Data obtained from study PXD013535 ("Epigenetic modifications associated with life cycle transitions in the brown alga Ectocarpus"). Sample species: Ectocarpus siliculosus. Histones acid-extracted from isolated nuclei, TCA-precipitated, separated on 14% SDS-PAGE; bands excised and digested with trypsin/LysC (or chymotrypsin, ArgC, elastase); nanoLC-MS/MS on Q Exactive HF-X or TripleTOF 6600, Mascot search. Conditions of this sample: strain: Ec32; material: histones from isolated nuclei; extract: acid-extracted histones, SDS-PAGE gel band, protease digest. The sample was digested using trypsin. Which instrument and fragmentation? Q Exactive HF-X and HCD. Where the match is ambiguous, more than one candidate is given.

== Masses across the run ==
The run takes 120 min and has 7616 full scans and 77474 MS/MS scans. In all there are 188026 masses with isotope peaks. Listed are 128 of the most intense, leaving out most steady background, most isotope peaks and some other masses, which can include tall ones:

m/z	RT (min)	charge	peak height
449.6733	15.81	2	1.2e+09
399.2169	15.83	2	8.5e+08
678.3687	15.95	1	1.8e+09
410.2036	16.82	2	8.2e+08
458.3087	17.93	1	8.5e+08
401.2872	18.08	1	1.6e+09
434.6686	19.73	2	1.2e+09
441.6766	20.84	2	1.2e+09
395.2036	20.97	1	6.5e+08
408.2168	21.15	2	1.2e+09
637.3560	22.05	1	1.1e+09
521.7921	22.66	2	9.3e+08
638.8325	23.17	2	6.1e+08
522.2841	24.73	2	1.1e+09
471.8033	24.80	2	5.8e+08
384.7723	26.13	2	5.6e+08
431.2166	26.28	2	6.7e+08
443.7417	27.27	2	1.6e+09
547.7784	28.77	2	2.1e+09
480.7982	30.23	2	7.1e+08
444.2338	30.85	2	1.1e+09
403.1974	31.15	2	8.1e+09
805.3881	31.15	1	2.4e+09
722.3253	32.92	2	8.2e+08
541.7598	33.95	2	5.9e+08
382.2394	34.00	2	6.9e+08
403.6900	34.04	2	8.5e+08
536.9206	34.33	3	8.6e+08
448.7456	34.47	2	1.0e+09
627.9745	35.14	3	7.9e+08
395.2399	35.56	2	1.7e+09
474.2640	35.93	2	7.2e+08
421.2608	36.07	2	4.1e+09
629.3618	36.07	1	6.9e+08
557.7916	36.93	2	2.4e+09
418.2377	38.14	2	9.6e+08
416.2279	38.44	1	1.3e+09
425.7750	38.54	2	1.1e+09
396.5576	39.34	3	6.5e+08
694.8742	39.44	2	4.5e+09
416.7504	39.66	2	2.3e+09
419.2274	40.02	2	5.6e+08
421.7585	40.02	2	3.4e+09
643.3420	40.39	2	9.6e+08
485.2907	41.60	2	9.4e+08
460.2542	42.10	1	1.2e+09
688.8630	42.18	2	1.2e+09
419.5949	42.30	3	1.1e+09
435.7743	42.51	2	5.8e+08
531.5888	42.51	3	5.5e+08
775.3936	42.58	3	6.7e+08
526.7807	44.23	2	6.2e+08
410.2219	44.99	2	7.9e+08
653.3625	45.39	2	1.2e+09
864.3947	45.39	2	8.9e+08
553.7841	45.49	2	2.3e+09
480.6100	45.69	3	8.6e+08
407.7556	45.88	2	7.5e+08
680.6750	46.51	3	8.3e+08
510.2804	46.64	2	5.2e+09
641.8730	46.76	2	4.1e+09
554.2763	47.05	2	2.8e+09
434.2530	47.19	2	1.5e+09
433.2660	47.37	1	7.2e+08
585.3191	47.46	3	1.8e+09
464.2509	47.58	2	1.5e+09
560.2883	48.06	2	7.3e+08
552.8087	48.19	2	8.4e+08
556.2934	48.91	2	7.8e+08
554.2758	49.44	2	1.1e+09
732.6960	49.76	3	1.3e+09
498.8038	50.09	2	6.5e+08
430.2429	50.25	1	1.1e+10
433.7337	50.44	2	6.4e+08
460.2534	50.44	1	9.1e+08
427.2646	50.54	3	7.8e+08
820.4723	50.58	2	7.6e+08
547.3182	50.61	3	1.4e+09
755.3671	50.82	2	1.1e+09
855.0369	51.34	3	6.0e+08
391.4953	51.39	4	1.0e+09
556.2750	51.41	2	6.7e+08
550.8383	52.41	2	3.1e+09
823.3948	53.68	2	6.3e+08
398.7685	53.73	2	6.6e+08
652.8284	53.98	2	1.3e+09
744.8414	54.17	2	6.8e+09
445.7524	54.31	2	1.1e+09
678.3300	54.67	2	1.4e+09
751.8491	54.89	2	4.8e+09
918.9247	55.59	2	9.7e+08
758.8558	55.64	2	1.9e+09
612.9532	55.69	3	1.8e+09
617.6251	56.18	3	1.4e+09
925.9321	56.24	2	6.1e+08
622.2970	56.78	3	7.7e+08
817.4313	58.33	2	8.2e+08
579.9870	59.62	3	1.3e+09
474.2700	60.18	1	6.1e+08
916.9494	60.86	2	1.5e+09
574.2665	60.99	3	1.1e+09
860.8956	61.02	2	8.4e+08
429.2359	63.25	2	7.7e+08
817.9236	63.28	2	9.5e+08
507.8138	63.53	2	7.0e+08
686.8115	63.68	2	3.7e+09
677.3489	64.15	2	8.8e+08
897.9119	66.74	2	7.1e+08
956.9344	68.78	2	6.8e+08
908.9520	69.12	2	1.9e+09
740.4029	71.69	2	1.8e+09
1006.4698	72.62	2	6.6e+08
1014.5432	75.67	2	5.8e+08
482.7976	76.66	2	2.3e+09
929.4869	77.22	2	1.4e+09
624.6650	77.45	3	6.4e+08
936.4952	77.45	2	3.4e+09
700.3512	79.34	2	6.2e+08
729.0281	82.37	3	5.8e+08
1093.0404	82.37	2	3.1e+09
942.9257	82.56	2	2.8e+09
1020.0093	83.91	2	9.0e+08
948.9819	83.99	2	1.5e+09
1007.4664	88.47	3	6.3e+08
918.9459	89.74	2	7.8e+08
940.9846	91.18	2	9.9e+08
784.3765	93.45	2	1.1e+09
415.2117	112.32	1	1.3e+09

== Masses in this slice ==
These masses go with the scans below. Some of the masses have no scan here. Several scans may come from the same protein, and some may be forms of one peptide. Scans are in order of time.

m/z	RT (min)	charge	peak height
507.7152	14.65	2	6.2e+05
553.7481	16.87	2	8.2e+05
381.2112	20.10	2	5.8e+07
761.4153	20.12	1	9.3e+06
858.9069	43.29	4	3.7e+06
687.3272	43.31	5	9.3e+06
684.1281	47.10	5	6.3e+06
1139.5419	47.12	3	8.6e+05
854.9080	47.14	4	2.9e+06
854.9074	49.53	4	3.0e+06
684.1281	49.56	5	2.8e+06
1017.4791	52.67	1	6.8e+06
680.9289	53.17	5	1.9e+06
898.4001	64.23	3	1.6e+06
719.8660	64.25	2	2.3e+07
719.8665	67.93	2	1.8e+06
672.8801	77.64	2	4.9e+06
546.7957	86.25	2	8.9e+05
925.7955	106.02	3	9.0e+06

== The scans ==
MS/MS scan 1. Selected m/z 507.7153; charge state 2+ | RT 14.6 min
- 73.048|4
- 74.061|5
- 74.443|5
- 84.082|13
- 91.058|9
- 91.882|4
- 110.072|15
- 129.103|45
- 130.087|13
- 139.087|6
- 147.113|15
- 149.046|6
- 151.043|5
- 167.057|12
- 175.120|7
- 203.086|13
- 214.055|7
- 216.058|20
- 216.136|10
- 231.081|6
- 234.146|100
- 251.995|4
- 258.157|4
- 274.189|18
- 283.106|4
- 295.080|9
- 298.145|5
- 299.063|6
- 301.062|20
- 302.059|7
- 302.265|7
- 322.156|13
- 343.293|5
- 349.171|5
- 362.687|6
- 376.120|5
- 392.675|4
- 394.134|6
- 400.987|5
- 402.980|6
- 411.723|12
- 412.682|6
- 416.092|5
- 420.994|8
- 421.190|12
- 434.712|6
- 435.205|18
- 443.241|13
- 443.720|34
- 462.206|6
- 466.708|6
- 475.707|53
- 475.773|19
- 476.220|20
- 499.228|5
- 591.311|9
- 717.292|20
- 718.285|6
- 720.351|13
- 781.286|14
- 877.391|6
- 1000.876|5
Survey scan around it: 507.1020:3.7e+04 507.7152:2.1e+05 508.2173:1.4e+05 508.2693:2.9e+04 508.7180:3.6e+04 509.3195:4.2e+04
Peptide matches: {"M(+15.99)M(+15.99)ENKDSK": "99%"}
Protein: Dihydrolipoyl dehydrogenase (GCSL, D8LBF4)
Annotation: 147.113 is y(1), 234.146 is y(2), 349.171 is y(3), 591.311 is y(5), 720.351 is y(6), 295.080 is b(2), 781.286 is b(6), 129.103 is y(1)-H2O, 130.087 is y(1)-NH3, 216.136 is y(2)-H2O, 231.081 is b(2)-CH4SO, 717.292 is b(6)-CH4SO, 84.082 is K-NH3 immonium

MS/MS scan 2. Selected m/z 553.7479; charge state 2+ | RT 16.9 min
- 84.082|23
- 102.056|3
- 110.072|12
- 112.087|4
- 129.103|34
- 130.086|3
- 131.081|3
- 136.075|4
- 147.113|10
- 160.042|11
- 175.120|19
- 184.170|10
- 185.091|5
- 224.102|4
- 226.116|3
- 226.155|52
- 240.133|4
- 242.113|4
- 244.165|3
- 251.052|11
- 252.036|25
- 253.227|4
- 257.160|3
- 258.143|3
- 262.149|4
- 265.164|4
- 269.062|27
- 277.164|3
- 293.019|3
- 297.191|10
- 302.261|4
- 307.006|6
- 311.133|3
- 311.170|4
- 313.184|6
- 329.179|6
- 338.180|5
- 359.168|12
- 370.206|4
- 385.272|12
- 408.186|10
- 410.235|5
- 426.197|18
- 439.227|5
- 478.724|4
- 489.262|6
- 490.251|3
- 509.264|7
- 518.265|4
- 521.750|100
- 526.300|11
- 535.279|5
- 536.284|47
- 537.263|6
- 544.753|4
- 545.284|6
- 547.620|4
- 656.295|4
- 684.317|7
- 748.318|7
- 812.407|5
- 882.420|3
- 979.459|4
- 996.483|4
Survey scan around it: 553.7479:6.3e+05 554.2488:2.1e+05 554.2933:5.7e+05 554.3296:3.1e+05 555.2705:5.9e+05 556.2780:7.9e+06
Peptide matches: unknown

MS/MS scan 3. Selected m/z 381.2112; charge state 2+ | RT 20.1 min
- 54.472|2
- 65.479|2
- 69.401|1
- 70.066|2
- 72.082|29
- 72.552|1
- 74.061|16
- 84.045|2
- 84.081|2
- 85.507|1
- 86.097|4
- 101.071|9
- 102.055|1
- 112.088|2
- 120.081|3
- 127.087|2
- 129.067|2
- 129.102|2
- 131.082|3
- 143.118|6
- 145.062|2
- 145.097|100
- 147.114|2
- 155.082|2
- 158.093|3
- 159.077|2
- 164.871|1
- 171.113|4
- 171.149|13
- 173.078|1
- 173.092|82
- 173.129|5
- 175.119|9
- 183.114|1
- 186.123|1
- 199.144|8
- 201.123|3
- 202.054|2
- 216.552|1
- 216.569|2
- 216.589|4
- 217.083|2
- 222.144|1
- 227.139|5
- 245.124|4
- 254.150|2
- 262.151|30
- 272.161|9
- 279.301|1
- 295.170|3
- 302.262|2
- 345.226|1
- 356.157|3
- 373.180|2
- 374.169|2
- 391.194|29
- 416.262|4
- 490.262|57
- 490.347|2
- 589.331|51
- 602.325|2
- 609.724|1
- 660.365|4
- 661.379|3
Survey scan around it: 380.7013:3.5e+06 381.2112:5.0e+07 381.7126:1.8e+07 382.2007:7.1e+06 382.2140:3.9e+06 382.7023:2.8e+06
Peptide matches: {"TAVVESR": "99%"}
Protein: Dihydrolipoyl dehydrogenase (GCSL, D8LBF4)
Annotation: 175.119 is y(1), 262.151 is y(2), 391.194 is y(3), 490.262 is y(4), 589.331 is y(5), 295.170 is y(5)(2+), 660.365 is y(6), 173.092 is b(2), 272.161 is b(3), 158.093 is y(1)-NH3, 245.124 is y(2)-NH3, 373.180 is y(3)-H2O, 374.169 is y(3)-NH3, 155.082 is b(2)-H2O, 254.150 is b(3)-H2O, 74.061 is a(1), 145.097 is a(2), 143.118 is internal AV-CO, 171.113 is internal AV, 171.149 is internal VV-CO, 199.144 is internal VV, 217.083 is internal ES, 72.082 is V immonium, 84.045 is E-H2O immonium, 102.055 is E immonium, 112.088 is R-NH3 immonium

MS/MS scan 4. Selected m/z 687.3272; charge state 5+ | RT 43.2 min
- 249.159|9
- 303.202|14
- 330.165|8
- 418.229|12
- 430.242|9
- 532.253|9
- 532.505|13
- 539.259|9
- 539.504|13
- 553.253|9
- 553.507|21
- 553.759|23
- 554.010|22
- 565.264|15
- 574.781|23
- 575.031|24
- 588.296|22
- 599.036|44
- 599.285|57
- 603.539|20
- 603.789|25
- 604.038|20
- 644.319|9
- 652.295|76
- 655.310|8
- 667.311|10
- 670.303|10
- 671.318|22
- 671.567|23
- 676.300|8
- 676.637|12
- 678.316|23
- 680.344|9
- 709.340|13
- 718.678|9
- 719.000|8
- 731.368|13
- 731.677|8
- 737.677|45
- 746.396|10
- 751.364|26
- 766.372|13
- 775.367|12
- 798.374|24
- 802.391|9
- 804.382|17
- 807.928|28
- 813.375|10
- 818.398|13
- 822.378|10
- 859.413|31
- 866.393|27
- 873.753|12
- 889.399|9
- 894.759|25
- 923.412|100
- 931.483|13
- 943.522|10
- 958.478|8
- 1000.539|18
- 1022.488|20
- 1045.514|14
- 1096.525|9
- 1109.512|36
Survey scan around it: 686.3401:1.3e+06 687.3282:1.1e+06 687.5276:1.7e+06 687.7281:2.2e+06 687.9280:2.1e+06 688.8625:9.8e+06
Peptide matches: {"ALLHSSHLYHEATHNM(+15.99)ASHGISVGDVSM(+15.99)DVGK": "90%"}
Protein: Dihydrolipoyl dehydrogenase (GCSL, D8LBF4)
Annotation: 303.202 is y(3), 418.229 is y(4), 565.264 is y(5), 652.295 is y(6), 751.364 is y(7), 866.393 is y(8), 923.412 is y(9), 1022.488 is y(10), 1109.512 is y(11), 746.396 is b(7), 430.242 is b(8)(2+), 680.344 is b(12)(2+), 737.677 is b(20)(3+), 775.367 is b(21)(3+), 804.382 is b(22)(3+), 894.759 is b(25)(3+), 588.296 is y(6)-CH4SO, 802.391 is y(8)-CH4SO, 859.413 is y(9)-CH4SO, 958.478 is y(10)-CH4SO, 1045.514 is y(11)-CH4SO

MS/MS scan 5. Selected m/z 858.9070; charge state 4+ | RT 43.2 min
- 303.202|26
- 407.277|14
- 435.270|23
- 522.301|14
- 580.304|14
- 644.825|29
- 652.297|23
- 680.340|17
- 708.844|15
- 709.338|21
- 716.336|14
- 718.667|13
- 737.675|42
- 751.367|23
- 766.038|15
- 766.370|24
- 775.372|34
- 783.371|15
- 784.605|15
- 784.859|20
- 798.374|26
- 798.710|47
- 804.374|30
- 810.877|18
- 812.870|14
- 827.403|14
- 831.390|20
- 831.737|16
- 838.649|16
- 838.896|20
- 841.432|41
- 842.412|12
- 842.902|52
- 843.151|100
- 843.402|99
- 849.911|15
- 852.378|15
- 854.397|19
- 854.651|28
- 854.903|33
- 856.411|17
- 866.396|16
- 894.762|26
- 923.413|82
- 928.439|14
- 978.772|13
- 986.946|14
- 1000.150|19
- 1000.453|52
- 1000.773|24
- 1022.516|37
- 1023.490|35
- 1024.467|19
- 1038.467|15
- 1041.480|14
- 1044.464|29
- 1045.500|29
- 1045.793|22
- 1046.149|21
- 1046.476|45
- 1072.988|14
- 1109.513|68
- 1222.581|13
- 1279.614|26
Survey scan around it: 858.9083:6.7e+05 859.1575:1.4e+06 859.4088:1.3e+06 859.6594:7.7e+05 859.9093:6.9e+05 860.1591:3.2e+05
Same neutral mass as scan 4, at another charge and at about the same time. Shared peaks include that scan's b(22)(3+), b(25)(3+), y(3), y(6), y(7), y(8), y(9) and y(11).
Peptide matches: {"ALLHSSHLYHEATHNM(+15.99)ASHGISVGDVSM(+15.99)DVGK": "99%"}
Protein: Dihydrolipoyl dehydrogenase (GCSL, D8LBF4)
Annotation: 303.202 is y(3), 652.297 is y(6), 751.367 is y(7), 866.396 is y(8), 923.413 is y(9), 1109.513 is y(11), 1222.581 is y(12), 1279.614 is y(13), 708.844 is y(14)(2+), 986.946 is y(19)(2+), 1072.988 is y(21)(2+), 1045.793 is y(29)(3+), 784.605 is y(29)(4+), 812.870 is y(30)(4+), 435.270 is b(4), 522.301 is b(5), 580.304 is b(10)(2+), 644.825 is b(11)(2+), 680.340 is b(12)(2+), 856.411 is b(15)(2+), 718.667 is b(19)(3+), 737.675 is b(20)(3+), 775.372 is b(21)(3+), 804.374 is b(22)(3+), 894.762 is b(25)(3+), 852.378 is y(17)-H2O(2+), 1000.453 is b(18)-NH3(2+), 407.277 is a(4), 842.902 is p-CH4SO(4+), 854.397 is p-H2O(4+), 854.651 is p-NH3(4+), 784.859 is y(29)(4+) isotope, 843.151 is p-CH4SO(4+) isotope, 843.402 is p-CH4SO(4+) 2nd isotope, 854.903 is p-NH3(4+) isotope

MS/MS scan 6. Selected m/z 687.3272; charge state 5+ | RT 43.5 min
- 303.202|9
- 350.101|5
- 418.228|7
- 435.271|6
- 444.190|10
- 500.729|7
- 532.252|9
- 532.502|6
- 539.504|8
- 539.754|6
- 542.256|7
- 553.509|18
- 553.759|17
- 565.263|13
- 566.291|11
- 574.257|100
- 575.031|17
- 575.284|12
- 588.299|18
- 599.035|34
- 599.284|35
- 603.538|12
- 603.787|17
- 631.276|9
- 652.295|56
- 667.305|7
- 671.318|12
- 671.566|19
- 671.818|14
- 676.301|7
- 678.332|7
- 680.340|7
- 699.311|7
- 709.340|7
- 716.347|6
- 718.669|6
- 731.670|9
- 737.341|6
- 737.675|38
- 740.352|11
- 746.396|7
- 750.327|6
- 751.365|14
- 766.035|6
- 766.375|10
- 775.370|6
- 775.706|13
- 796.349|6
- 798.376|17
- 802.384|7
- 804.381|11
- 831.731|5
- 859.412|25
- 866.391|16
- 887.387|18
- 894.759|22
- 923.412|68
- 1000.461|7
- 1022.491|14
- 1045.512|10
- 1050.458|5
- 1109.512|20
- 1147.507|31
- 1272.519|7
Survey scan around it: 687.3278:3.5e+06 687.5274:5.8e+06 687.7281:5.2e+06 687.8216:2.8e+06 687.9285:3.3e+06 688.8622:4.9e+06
Same precursor as scan 4 and at about the same time. The peaks in common include that scan's y(3), y(4), y(5), y(6), y(7), y(8), y(9) and y(11).
Peptide matches: {"ALLHSSHLYHEATHNM(+15.99)ASHGISVGDVSM(+15.99)DVGK": "90%"}
Protein: Dihydrolipoyl dehydrogenase (GCSL, D8LBF4)
Annotation: 303.202 is y(3), 418.228 is y(4), 565.263 is y(5), 652.295 is y(6), 751.365 is y(7), 866.391 is y(8), 923.412 is y(9), 1109.512 is y(11), 435.271 is b(4), 746.396 is b(7), 680.340 is b(12)(2+), 718.669 is b(19)(3+), 737.675 is b(20)(3+), 775.370 is b(21)(3+), 804.381 is b(22)(3+), 894.759 is b(25)(3+), 588.299 is y(6)-CH4SO, 859.412 is y(9)-CH4SO, 1045.512 is y(11)-CH4SO, 1000.461 is b(18)-NH3(2+), 350.101 is internal SM(+15.99)D, 775.706 is b(21)(3+) isotope

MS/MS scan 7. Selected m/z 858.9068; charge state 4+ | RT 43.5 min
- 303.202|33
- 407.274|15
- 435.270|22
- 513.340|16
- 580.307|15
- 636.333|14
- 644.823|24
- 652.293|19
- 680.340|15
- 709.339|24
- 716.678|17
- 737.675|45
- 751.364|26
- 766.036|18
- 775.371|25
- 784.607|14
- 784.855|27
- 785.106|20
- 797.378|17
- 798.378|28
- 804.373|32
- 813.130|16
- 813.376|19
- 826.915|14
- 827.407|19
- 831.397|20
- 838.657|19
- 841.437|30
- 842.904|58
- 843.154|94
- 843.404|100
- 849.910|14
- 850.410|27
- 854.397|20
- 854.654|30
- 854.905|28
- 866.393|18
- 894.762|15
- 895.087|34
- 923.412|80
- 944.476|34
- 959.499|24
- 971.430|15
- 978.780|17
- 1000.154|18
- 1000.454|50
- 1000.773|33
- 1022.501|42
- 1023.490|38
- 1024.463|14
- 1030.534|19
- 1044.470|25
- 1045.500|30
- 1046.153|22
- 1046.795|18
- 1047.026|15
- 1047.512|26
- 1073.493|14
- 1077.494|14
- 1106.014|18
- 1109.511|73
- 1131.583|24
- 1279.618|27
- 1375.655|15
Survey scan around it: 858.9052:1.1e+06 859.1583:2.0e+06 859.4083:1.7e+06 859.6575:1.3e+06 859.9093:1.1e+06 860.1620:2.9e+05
Same precursor as scan 5 and at about the same time. The peaks in common include that scan's y(3), y(6), y(7), y(8), y(9), y(11), y(13) and y(29)(4+).
Peptide matches: {"ALLHSSHLYHEATHNM(+15.99)ASHGISVGDVSM(+15.99)DVGK": "90%"}
Protein: Dihydrolipoyl dehydrogenase (GCSL, D8LBF4)
Annotation: 303.202 is y(3), 652.293 is y(6), 751.364 is y(7), 866.393 is y(8), 923.412 is y(9), 1109.511 is y(11), 1279.618 is y(13), 784.607 is y(29)(4+), 435.270 is b(4), 580.307 is b(10)(2+), 644.823 is b(11)(2+), 680.340 is b(12)(2+), 1077.494 is b(19)(2+), 1106.014 is b(20)(2+), 737.675 is b(20)(3+), 775.371 is b(21)(3+), 804.373 is b(22)(3+), 894.762 is b(25)(3+), 1000.454 is b(18)-NH3(2+), 407.274 is a(4), 842.904 is p-CH4SO(4+), 854.397 is p-H2O(4+), 854.654 is p-NH3(4+), 784.855 is y(29)(4+) isotope, 785.106 is y(29)(4+) 2nd isotope, 843.154 is p-CH4SO(4+) isotope, 843.404 is p-CH4SO(4+) 2nd isotope, 854.905 is p-NH3(4+) isotope

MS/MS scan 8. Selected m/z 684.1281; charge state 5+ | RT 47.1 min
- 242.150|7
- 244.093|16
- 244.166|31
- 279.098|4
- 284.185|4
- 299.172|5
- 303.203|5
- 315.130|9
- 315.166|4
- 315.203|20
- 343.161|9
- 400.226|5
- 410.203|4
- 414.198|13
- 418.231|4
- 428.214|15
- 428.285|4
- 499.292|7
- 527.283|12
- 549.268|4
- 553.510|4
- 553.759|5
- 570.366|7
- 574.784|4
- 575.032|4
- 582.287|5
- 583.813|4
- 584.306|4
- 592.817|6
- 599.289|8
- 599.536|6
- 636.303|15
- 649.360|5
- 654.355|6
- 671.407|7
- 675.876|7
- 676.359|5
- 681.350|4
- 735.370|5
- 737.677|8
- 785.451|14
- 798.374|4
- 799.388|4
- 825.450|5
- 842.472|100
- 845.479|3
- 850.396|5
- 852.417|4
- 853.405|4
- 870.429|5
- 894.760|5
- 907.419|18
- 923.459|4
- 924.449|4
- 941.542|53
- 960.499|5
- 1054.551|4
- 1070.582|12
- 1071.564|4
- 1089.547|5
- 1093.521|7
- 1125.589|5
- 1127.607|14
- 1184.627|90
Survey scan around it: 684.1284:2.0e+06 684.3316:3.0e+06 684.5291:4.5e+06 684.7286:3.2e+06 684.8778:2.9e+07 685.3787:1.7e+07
Compared with scan 7, the neutral mass is about 15.99 Da lighter. The peaks in common include scan 7's b(20)(3+), b(25)(3+) and y(3). Moved by the same mass: that scan's y(6) to 636.303, y(7) to 735.370, y(8) to 850.396, y(9) to 907.419, y(11) to 1093.521.
Peptide matches: {"ALLHSSHLYHEATHNM(+15.99)ASHGISVGDVSMDVGK": "90%"}
Protein: Dihydrolipoyl dehydrogenase (GCSL, D8LBF4)
Annotation: 303.203 is y(3), 418.231 is y(4), 549.268 is y(5), 636.303 is y(6), 735.370 is y(7), 850.396 is y(8), 907.419 is y(9), 1093.521 is y(11), 853.405 is y(17)(2+), 799.388 is b(14)(2+), 737.677 is b(20)(3+), 894.760 is b(25)(3+)
Probably co-isolated: AIGGEVGNTAALAPK/2 at m/z 684.88, with 242.150 is b(3), 244.166 is y(2), 299.172 is b(4), 315.203 is y(3), 428.214 is b(5), 428.285 is y(4), 527.283 is b(6), 584.306 is b(7), 671.407 is y(7), 785.451 is y(8), 842.472 is y(9), 870.429 is b(10), 941.542 is y(10), 1054.551 is b(12), 1070.582 is y(11), 1125.589 is b(13), 1127.607 is y(12), 1184.627 is y(13)

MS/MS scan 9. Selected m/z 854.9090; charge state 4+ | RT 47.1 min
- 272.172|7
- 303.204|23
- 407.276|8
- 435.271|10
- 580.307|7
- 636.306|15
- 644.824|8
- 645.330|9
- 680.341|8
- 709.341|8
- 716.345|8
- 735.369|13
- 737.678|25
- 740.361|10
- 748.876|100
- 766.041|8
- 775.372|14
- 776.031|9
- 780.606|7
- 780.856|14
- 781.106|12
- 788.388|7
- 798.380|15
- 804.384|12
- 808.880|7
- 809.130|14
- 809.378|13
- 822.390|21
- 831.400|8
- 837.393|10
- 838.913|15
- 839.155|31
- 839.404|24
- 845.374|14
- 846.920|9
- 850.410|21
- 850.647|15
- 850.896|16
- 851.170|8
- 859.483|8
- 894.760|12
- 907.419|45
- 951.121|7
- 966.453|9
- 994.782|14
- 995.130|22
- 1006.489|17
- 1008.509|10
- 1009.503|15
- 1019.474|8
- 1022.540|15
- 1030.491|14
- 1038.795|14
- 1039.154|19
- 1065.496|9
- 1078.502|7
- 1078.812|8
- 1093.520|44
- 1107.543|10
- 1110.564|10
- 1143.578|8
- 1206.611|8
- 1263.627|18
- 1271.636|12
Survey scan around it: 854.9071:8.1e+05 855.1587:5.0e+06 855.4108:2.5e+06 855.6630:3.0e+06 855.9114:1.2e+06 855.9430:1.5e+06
Same neutral mass as scan 8, at another charge and at about the same time. Shared peaks include scan 8's b(20)(3+), b(25)(3+), y(3), y(6), y(7), y(8), y(9) and y(11).
Peptide matches: {"ALLHSSHLYHEATHNM(+15.99)ASHGISVGDVSMDVGK": "90%"}
Protein: Dihydrolipoyl dehydrogenase (GCSL, D8LBF4)
Annotation: 303.204 is y(3), 636.306 is y(6), 735.369 is y(7), 850.410 is y(8), 907.419 is y(9), 1006.489 is y(10), 1093.520 is y(11), 1206.611 is y(12), 1263.627 is y(13), 994.782 is y(28)(3+), 780.606 is y(29)(4+), 808.880 is y(30)(4+), 435.271 is b(4), 859.483 is b(8), 1022.540 is b(9), 580.307 is b(10)(2+), 644.824 is b(11)(2+), 680.341 is b(12)(2+), 737.678 is b(20)(3+), 775.372 is b(21)(3+), 804.384 is b(22)(3+), 837.393 is b(23)(3+), 894.760 is b(25)(3+), 1038.795 is b(29)(3+), 407.276 is a(4), 838.913 is p-CH4SO(4+), 850.647 is p-NH3(4+), 645.330 is b(11)(2+) isotope, 780.856 is y(29)(4+) isotope, 781.106 is y(29)(4+) 2nd isotope, 809.130 is y(30)(4+) isotope, 809.378 is y(30)(4+) 2nd isotope, 850.896 is p-NH3(4+) isotope

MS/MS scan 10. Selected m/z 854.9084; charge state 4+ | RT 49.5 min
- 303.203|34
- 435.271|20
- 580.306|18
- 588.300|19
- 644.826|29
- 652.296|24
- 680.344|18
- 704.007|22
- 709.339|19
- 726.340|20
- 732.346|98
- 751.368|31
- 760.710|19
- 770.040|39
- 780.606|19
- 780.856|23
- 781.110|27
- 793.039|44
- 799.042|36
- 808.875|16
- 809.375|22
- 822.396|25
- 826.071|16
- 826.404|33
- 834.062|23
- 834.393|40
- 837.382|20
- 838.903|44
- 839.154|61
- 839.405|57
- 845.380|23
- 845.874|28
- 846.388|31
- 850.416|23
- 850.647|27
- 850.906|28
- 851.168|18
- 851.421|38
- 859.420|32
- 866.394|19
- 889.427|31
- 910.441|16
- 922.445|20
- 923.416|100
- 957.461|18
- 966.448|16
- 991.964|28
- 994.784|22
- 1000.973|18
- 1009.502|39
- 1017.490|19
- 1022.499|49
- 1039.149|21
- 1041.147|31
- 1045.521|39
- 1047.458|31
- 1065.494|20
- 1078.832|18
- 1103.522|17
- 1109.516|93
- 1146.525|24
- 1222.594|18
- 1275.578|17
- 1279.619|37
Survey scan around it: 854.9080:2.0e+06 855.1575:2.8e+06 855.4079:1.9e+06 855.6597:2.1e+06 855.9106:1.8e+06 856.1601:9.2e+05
The same precursor as scan 9, but 2 min later. A modification may sit on another residue here, which would move the fragments between the two sites. Recurring here: that scan's b(4), b(10)(2+), b(11)(2+), b(12)(2+), y(3), y(28)(3+), y(29)(4+) and y(30)(4+).
Peptide matches: {"ALLHSSHLYHEATHNMASHGISVGDVSM(+15.99)DVGK": "90%"}
Protein: Dihydrolipoyl dehydrogenase (GCSL, D8LBF4)
Annotation: 303.203 is y(3), 652.296 is y(6), 751.368 is y(7), 866.394 is y(8), 923.416 is y(9), 1109.516 is y(11), 1222.594 is y(12), 1279.619 is y(13), 994.784 is y(28)(3+), 780.606 is y(29)(4+), 808.875 is y(30)(4+), 435.271 is b(4), 580.306 is b(10)(2+), 644.826 is b(11)(2+), 680.344 is b(12)(2+), 957.461 is b(17)(2+), 1000.973 is b(18)(2+), 732.346 is b(20)(3+), 770.040 is b(21)(3+), 799.042 is b(22)(3+), 889.427 is b(25)(3+), 922.445 is b(26)(3+), 588.300 is y(6)-CH4SO, 859.420 is y(9)-CH4SO, 1045.521 is y(11)-CH4SO, 991.964 is b(18)-H2O(2+), 850.416 is p-H2O(4+), 850.647 is p-NH3(4+), 780.856 is y(29)(4+) isotope, 781.110 is y(29)(4+) 2nd isotope

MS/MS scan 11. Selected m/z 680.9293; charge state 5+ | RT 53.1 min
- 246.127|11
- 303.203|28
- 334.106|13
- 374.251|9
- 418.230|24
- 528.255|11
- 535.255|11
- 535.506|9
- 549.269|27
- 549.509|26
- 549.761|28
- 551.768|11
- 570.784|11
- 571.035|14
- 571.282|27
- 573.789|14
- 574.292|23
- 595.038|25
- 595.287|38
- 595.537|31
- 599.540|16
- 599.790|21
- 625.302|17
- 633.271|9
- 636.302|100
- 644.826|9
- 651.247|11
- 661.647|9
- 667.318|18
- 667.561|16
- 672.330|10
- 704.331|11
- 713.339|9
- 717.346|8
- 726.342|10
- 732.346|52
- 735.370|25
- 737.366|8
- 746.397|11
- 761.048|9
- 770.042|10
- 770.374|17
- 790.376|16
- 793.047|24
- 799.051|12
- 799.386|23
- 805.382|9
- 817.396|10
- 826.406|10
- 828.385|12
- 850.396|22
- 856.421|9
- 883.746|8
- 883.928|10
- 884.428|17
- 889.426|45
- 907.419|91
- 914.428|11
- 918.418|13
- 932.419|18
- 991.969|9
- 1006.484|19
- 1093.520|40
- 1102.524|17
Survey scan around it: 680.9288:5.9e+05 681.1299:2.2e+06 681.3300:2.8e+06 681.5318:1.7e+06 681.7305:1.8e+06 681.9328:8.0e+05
Relative to scan 8, this peptide measures about 15.99 Da lighter. Recurring here: that scan's y(3), y(4), y(5), y(6), y(7), y(8), y(9) and y(11). Shifted by that mass, divided by the ion's charge: that scan's b(20)(3+) to 732.346, b(25)(3+) to 889.426.
Peptide matches: {"ALLHSSHLYHEATHNMASHGISVGDVSMDVGK": "90%"}
Protein: Dihydrolipoyl dehydrogenase (GCSL, D8LBF4)
Annotation: 303.203 is y(3), 418.230 is y(4), 549.269 is y(5), 636.302 is y(6), 735.370 is y(7), 850.396 is y(8), 907.419 is y(9), 1006.484 is y(10), 1093.520 is y(11), 746.397 is b(7), 644.826 is b(11)(2+), 856.421 is b(15)(2+), 571.282 is b(15)(3+), 713.339 is b(19)(3+), 732.346 is b(20)(3+), 770.042 is b(21)(3+), 799.051 is b(22)(3+), 889.426 is b(25)(3+), 595.287 is y(12)-NH3(2+), 991.969 is b(18)-H2O(2+), 334.106 is internal SMD, 770.374 is b(21)(3+) isotope, 799.386 is b(22)(3+) isotope

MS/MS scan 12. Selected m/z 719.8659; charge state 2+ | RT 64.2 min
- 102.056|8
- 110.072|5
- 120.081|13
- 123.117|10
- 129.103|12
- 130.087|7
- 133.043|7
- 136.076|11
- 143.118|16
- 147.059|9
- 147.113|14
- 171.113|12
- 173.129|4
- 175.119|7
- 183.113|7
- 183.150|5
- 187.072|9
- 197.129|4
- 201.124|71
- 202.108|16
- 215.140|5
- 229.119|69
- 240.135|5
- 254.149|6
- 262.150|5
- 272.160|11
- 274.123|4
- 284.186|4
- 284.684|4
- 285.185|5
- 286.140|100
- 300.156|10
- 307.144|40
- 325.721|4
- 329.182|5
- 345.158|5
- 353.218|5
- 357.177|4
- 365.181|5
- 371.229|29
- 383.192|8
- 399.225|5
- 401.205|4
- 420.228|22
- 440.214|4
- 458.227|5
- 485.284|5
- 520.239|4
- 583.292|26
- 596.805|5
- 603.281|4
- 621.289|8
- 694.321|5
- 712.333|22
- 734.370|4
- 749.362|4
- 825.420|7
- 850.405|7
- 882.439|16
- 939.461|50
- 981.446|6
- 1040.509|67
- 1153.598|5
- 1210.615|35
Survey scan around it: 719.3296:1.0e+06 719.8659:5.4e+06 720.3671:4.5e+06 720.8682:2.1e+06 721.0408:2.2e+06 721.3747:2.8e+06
Peptide matches: {"VEGLTGGIEYLC(+57.02)K": "99%"}
Protein: Dihydrolipoyl dehydrogenase (GCSL, D8LBF4)
Annotation: 147.113 is y(1), 307.144 is y(2), 420.228 is y(3), 583.292 is y(4), 712.333 is y(5), 825.420 is y(6), 882.439 is y(7), 939.461 is y(8), 1040.509 is y(9), 1153.598 is y(10), 1210.615 is y(11), 229.119 is b(2), 286.140 is b(3), 399.225 is b(4), 129.103 is y(1)-H2O, 130.087 is y(1)-NH3, 694.321 is y(5)-H2O, 596.805 is y(11)-H2O(2+), 201.124 is a(2), 371.229 is a(4), 143.118 is internal GL-CO, 171.113 is internal GL, 187.072 is internal EG, 197.129 is internal LT-H2O, 215.140 is internal LT, 254.149 is internal GLT-H2O, 272.160 is internal GLT, 274.123 is internal LC(+57.02), 300.156 is internal EGL, 329.182 is internal GLTG, 357.177 is internal GGIE, 401.205 is internal EGLT, 102.056 is E immonium, 133.043 is C(cam) immonium, 136.076 is Y immonium

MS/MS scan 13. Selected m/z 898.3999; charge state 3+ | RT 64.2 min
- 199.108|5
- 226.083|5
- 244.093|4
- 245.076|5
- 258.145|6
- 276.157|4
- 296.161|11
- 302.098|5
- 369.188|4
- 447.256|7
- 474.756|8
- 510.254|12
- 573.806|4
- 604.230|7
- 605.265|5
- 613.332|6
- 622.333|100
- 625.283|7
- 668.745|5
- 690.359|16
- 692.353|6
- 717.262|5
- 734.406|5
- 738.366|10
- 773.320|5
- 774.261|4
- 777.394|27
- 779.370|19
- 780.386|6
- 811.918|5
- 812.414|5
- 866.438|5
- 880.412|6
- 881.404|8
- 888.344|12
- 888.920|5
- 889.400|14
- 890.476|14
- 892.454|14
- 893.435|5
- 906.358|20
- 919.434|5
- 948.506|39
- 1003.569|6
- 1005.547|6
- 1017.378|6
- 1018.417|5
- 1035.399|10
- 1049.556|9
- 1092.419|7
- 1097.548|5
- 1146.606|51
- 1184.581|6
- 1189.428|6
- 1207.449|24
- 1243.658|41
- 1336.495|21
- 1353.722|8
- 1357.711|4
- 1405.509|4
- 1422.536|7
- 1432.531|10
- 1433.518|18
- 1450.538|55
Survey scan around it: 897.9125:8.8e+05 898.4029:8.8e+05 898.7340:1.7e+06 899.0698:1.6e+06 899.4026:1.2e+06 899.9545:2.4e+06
Peptide matches: {"EGFRDEGDEGDENPPTPILDAYEK": "99%"}
Protein: Uncharacterized protein (Esi_0081_0070, D8LTA2)
Annotation: 276.157 is y(2), 510.254 is y(4), 625.283 is y(5), 738.366 is y(6), 948.506 is y(8), 474.756 is y(8)(2+), 1049.556 is y(9), 1146.606 is y(10), 573.806 is y(10)(2+), 1243.658 is y(11), 622.333 is y(11)(2+), 1357.711 is y(12), 605.265 is b(5), 906.358 is b(8), 1035.399 is b(9), 1092.419 is b(10), 1207.449 is b(11), 604.230 is b(11)(2+), 1336.495 is b(12), 668.745 is b(12)(2+), 1450.538 is b(13), 258.145 is y(2)-H2O, 613.332 is y(11)-H2O(2+), 773.320 is b(7)-H2O, 888.344 is b(8)-H2O, 1189.428 is b(11)-H2O, 1432.531 is b(13)-H2O, 1433.518 is b(13)-NH3, 717.262 is b(13)-NH3(2+), 1422.536 is a(13), 199.108 is internal PT, 226.083 is internal EN-H2O, 244.093 is internal EN, 245.076 is internal DE, 296.161 is internal PPT, 302.098 is internal DEG

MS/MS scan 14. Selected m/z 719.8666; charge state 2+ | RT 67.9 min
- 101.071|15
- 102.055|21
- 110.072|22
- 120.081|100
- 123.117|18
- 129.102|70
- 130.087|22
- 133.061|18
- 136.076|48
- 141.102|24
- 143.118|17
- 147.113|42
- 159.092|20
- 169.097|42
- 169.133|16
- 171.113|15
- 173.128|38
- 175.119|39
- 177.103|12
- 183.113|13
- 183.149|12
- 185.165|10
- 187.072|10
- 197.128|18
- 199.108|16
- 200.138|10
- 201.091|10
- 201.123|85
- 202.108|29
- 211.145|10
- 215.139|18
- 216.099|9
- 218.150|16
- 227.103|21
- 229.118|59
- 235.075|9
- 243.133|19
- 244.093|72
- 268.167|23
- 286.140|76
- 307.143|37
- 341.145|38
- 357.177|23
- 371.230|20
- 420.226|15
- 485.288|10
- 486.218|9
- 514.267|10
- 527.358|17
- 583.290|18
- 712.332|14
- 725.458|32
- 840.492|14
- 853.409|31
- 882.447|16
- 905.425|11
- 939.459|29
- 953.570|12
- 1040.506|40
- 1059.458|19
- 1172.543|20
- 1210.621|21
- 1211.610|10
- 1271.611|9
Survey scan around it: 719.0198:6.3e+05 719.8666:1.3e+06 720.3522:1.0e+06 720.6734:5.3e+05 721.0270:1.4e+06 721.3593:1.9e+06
The same precursor as scan 12, but 4 min later. Shared peaks include scan 12's y(1), y(2), y(3), y(4), y(5), y(8), y(9) and y(11).
Peptide matches: {"VEGLTGGIEYLC(+57.02)K": "99%"}
Protein: Dihydrolipoyl dehydrogenase (GCSL, D8LBF4)
Annotation: 147.113 is y(1), 307.143 is y(2), 420.226 is y(3), 583.290 is y(4), 712.332 is y(5), 939.459 is y(8), 1040.506 is y(9), 1210.621 is y(11), 229.118 is b(2), 286.140 is b(3), 129.102 is y(1)-H2O, 130.087 is y(1)-NH3, 201.123 is a(2), 216.099 is internal TGG, 357.177 is internal GGIE, 102.055 is E immonium, 136.076 is Y immonium

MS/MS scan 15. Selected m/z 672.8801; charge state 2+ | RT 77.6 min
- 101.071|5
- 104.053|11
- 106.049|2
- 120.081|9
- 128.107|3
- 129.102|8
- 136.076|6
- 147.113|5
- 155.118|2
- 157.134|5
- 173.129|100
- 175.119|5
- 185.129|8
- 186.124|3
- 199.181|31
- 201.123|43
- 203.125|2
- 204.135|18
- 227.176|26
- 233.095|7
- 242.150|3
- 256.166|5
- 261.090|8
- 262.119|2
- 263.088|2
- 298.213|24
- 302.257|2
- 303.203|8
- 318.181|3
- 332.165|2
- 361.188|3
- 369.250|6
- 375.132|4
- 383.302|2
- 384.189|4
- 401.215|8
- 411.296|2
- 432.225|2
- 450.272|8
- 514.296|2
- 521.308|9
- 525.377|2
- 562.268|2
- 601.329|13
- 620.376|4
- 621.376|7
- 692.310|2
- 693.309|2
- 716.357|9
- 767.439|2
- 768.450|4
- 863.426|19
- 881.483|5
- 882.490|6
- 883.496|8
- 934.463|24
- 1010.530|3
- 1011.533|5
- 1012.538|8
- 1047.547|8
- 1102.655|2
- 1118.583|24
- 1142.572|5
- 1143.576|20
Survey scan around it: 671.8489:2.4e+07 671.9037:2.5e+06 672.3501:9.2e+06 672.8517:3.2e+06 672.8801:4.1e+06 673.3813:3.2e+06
Peptide matches: {"LIALAFDSLPER": "99%"}
Protein: Uncharacterized protein (Esi_0081_0070, D8LTA2)
Annotation: 175.119 is y(1), 401.215 is y(3), 514.296 is y(4), 601.329 is y(5), 716.357 is y(6), 863.426 is y(7), 934.463 is y(8), 1047.547 is y(9), 1118.583 is y(10), 227.176 is b(2), 298.213 is b(3), 411.296 is b(4), 384.189 is y(3)-NH3, 199.181 is a(2), 383.302 is a(4), 256.166 is internal ALA, 369.250 is internal IALA, 120.081 is F immonium

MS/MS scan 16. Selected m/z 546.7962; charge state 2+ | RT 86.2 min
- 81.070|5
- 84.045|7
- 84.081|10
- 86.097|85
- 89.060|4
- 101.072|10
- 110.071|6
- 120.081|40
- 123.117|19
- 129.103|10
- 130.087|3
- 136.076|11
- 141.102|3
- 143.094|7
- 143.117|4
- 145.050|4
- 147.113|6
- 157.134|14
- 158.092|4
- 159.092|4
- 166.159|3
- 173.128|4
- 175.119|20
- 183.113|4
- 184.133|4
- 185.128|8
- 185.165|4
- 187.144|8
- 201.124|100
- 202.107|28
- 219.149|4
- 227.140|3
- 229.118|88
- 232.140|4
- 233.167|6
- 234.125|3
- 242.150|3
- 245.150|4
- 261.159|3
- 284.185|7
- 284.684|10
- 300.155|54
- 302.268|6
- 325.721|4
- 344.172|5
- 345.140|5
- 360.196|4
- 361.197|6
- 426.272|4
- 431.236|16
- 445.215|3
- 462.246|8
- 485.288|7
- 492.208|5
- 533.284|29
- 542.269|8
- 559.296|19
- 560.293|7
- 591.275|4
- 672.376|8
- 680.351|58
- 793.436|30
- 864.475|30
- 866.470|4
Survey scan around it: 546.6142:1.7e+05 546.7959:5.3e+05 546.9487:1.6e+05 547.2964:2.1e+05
Peptide matches: {"DLALFATWR": "99%"}
Protein: Uncharacterized protein (Esi_0081_0070, D8LTA2)
Annotation: 175.119 is y(1), 361.197 is y(2), 462.246 is y(3), 533.284 is y(4), 680.351 is y(5), 793.436 is y(6), 864.475 is y(7), 229.118 is b(2), 300.155 is b(3), 158.092 is y(1)-NH3, 344.172 is y(2)-NH3, 445.215 is y(3)-NH3, 201.124 is a(2), 157.134 is internal LA-CO, 185.128 is internal LA, 233.167 is internal LF-CO, 261.159 is internal LF, 86.097 is L/I immonium, 120.081 is F immonium, 159.092 is W immonium

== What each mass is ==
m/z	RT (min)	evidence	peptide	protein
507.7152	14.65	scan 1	M(+15.99)M(+15.99)ENKDSK	GCSL
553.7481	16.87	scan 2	no label	-
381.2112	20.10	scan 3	TAVVESR	GCSL
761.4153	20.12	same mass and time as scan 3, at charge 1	TAVVESR	GCSL
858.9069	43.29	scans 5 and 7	ALLHSSHLYHEATHNM(+15.99)ASHGISVGDVSM(+15.99)DVGK	GCSL
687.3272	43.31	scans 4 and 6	ALLHSSHLYHEATHNM(+15.99)ASHGISVGDVSM(+15.99)DVGK	GCSL
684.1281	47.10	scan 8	ALLHSSHLYHEATHNM(+15.99)ASHGISVGDVSMDVGK	GCSL
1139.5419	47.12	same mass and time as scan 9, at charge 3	ALLHSSHLYHEATHNM(+15.99)ASHGISVGDVSMDVGK	GCSL
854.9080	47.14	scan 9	ALLHSSHLYHEATHNM(+15.99)ASHGISVGDVSMDVGK	GCSL
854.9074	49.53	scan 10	ALLHSSHLYHEATHNMASHGISVGDVSM(+15.99)DVGK	GCSL
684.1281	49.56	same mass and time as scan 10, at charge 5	ALLHSSHLYHEATHNMASHGISVGDVSM(+15.99)DVGK	GCSL
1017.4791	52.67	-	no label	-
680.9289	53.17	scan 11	ALLHSSHLYHEATHNMASHGISVGDVSMDVGK	GCSL
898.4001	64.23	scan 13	EGFRDEGDEGDENPPTPILDAYEK	Uncharacterized protein (D8LTA2)
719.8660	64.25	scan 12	VEGLTGGIEYLC(+57.02)K	GCSL
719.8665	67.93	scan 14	VEGLTGGIEYLC(+57.02)K	GCSL
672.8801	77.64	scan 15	LIALAFDSLPER	Uncharacterized protein (D8LTA2)
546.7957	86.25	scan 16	DLALFATWR	Uncharacterized protein (D8LTA2)
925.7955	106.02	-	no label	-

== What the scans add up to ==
- Scans 1, 3, 4, 5, 6, 7, 8, 9, 10, 11, 12 and 14: 4 peptides of Dihydrolipoyl dehydrogenase (GCSL, D8LBF4). These scans cover residues 62-68 and 85-137 of its 502 residues.
- Scans 13, 15 and 16: 3 peptides of Uncharacterized protein (Esi_0081_0070, D8LTA2). These scans cover residues 152-175, 185-196 and 244-252 of its 267 residues.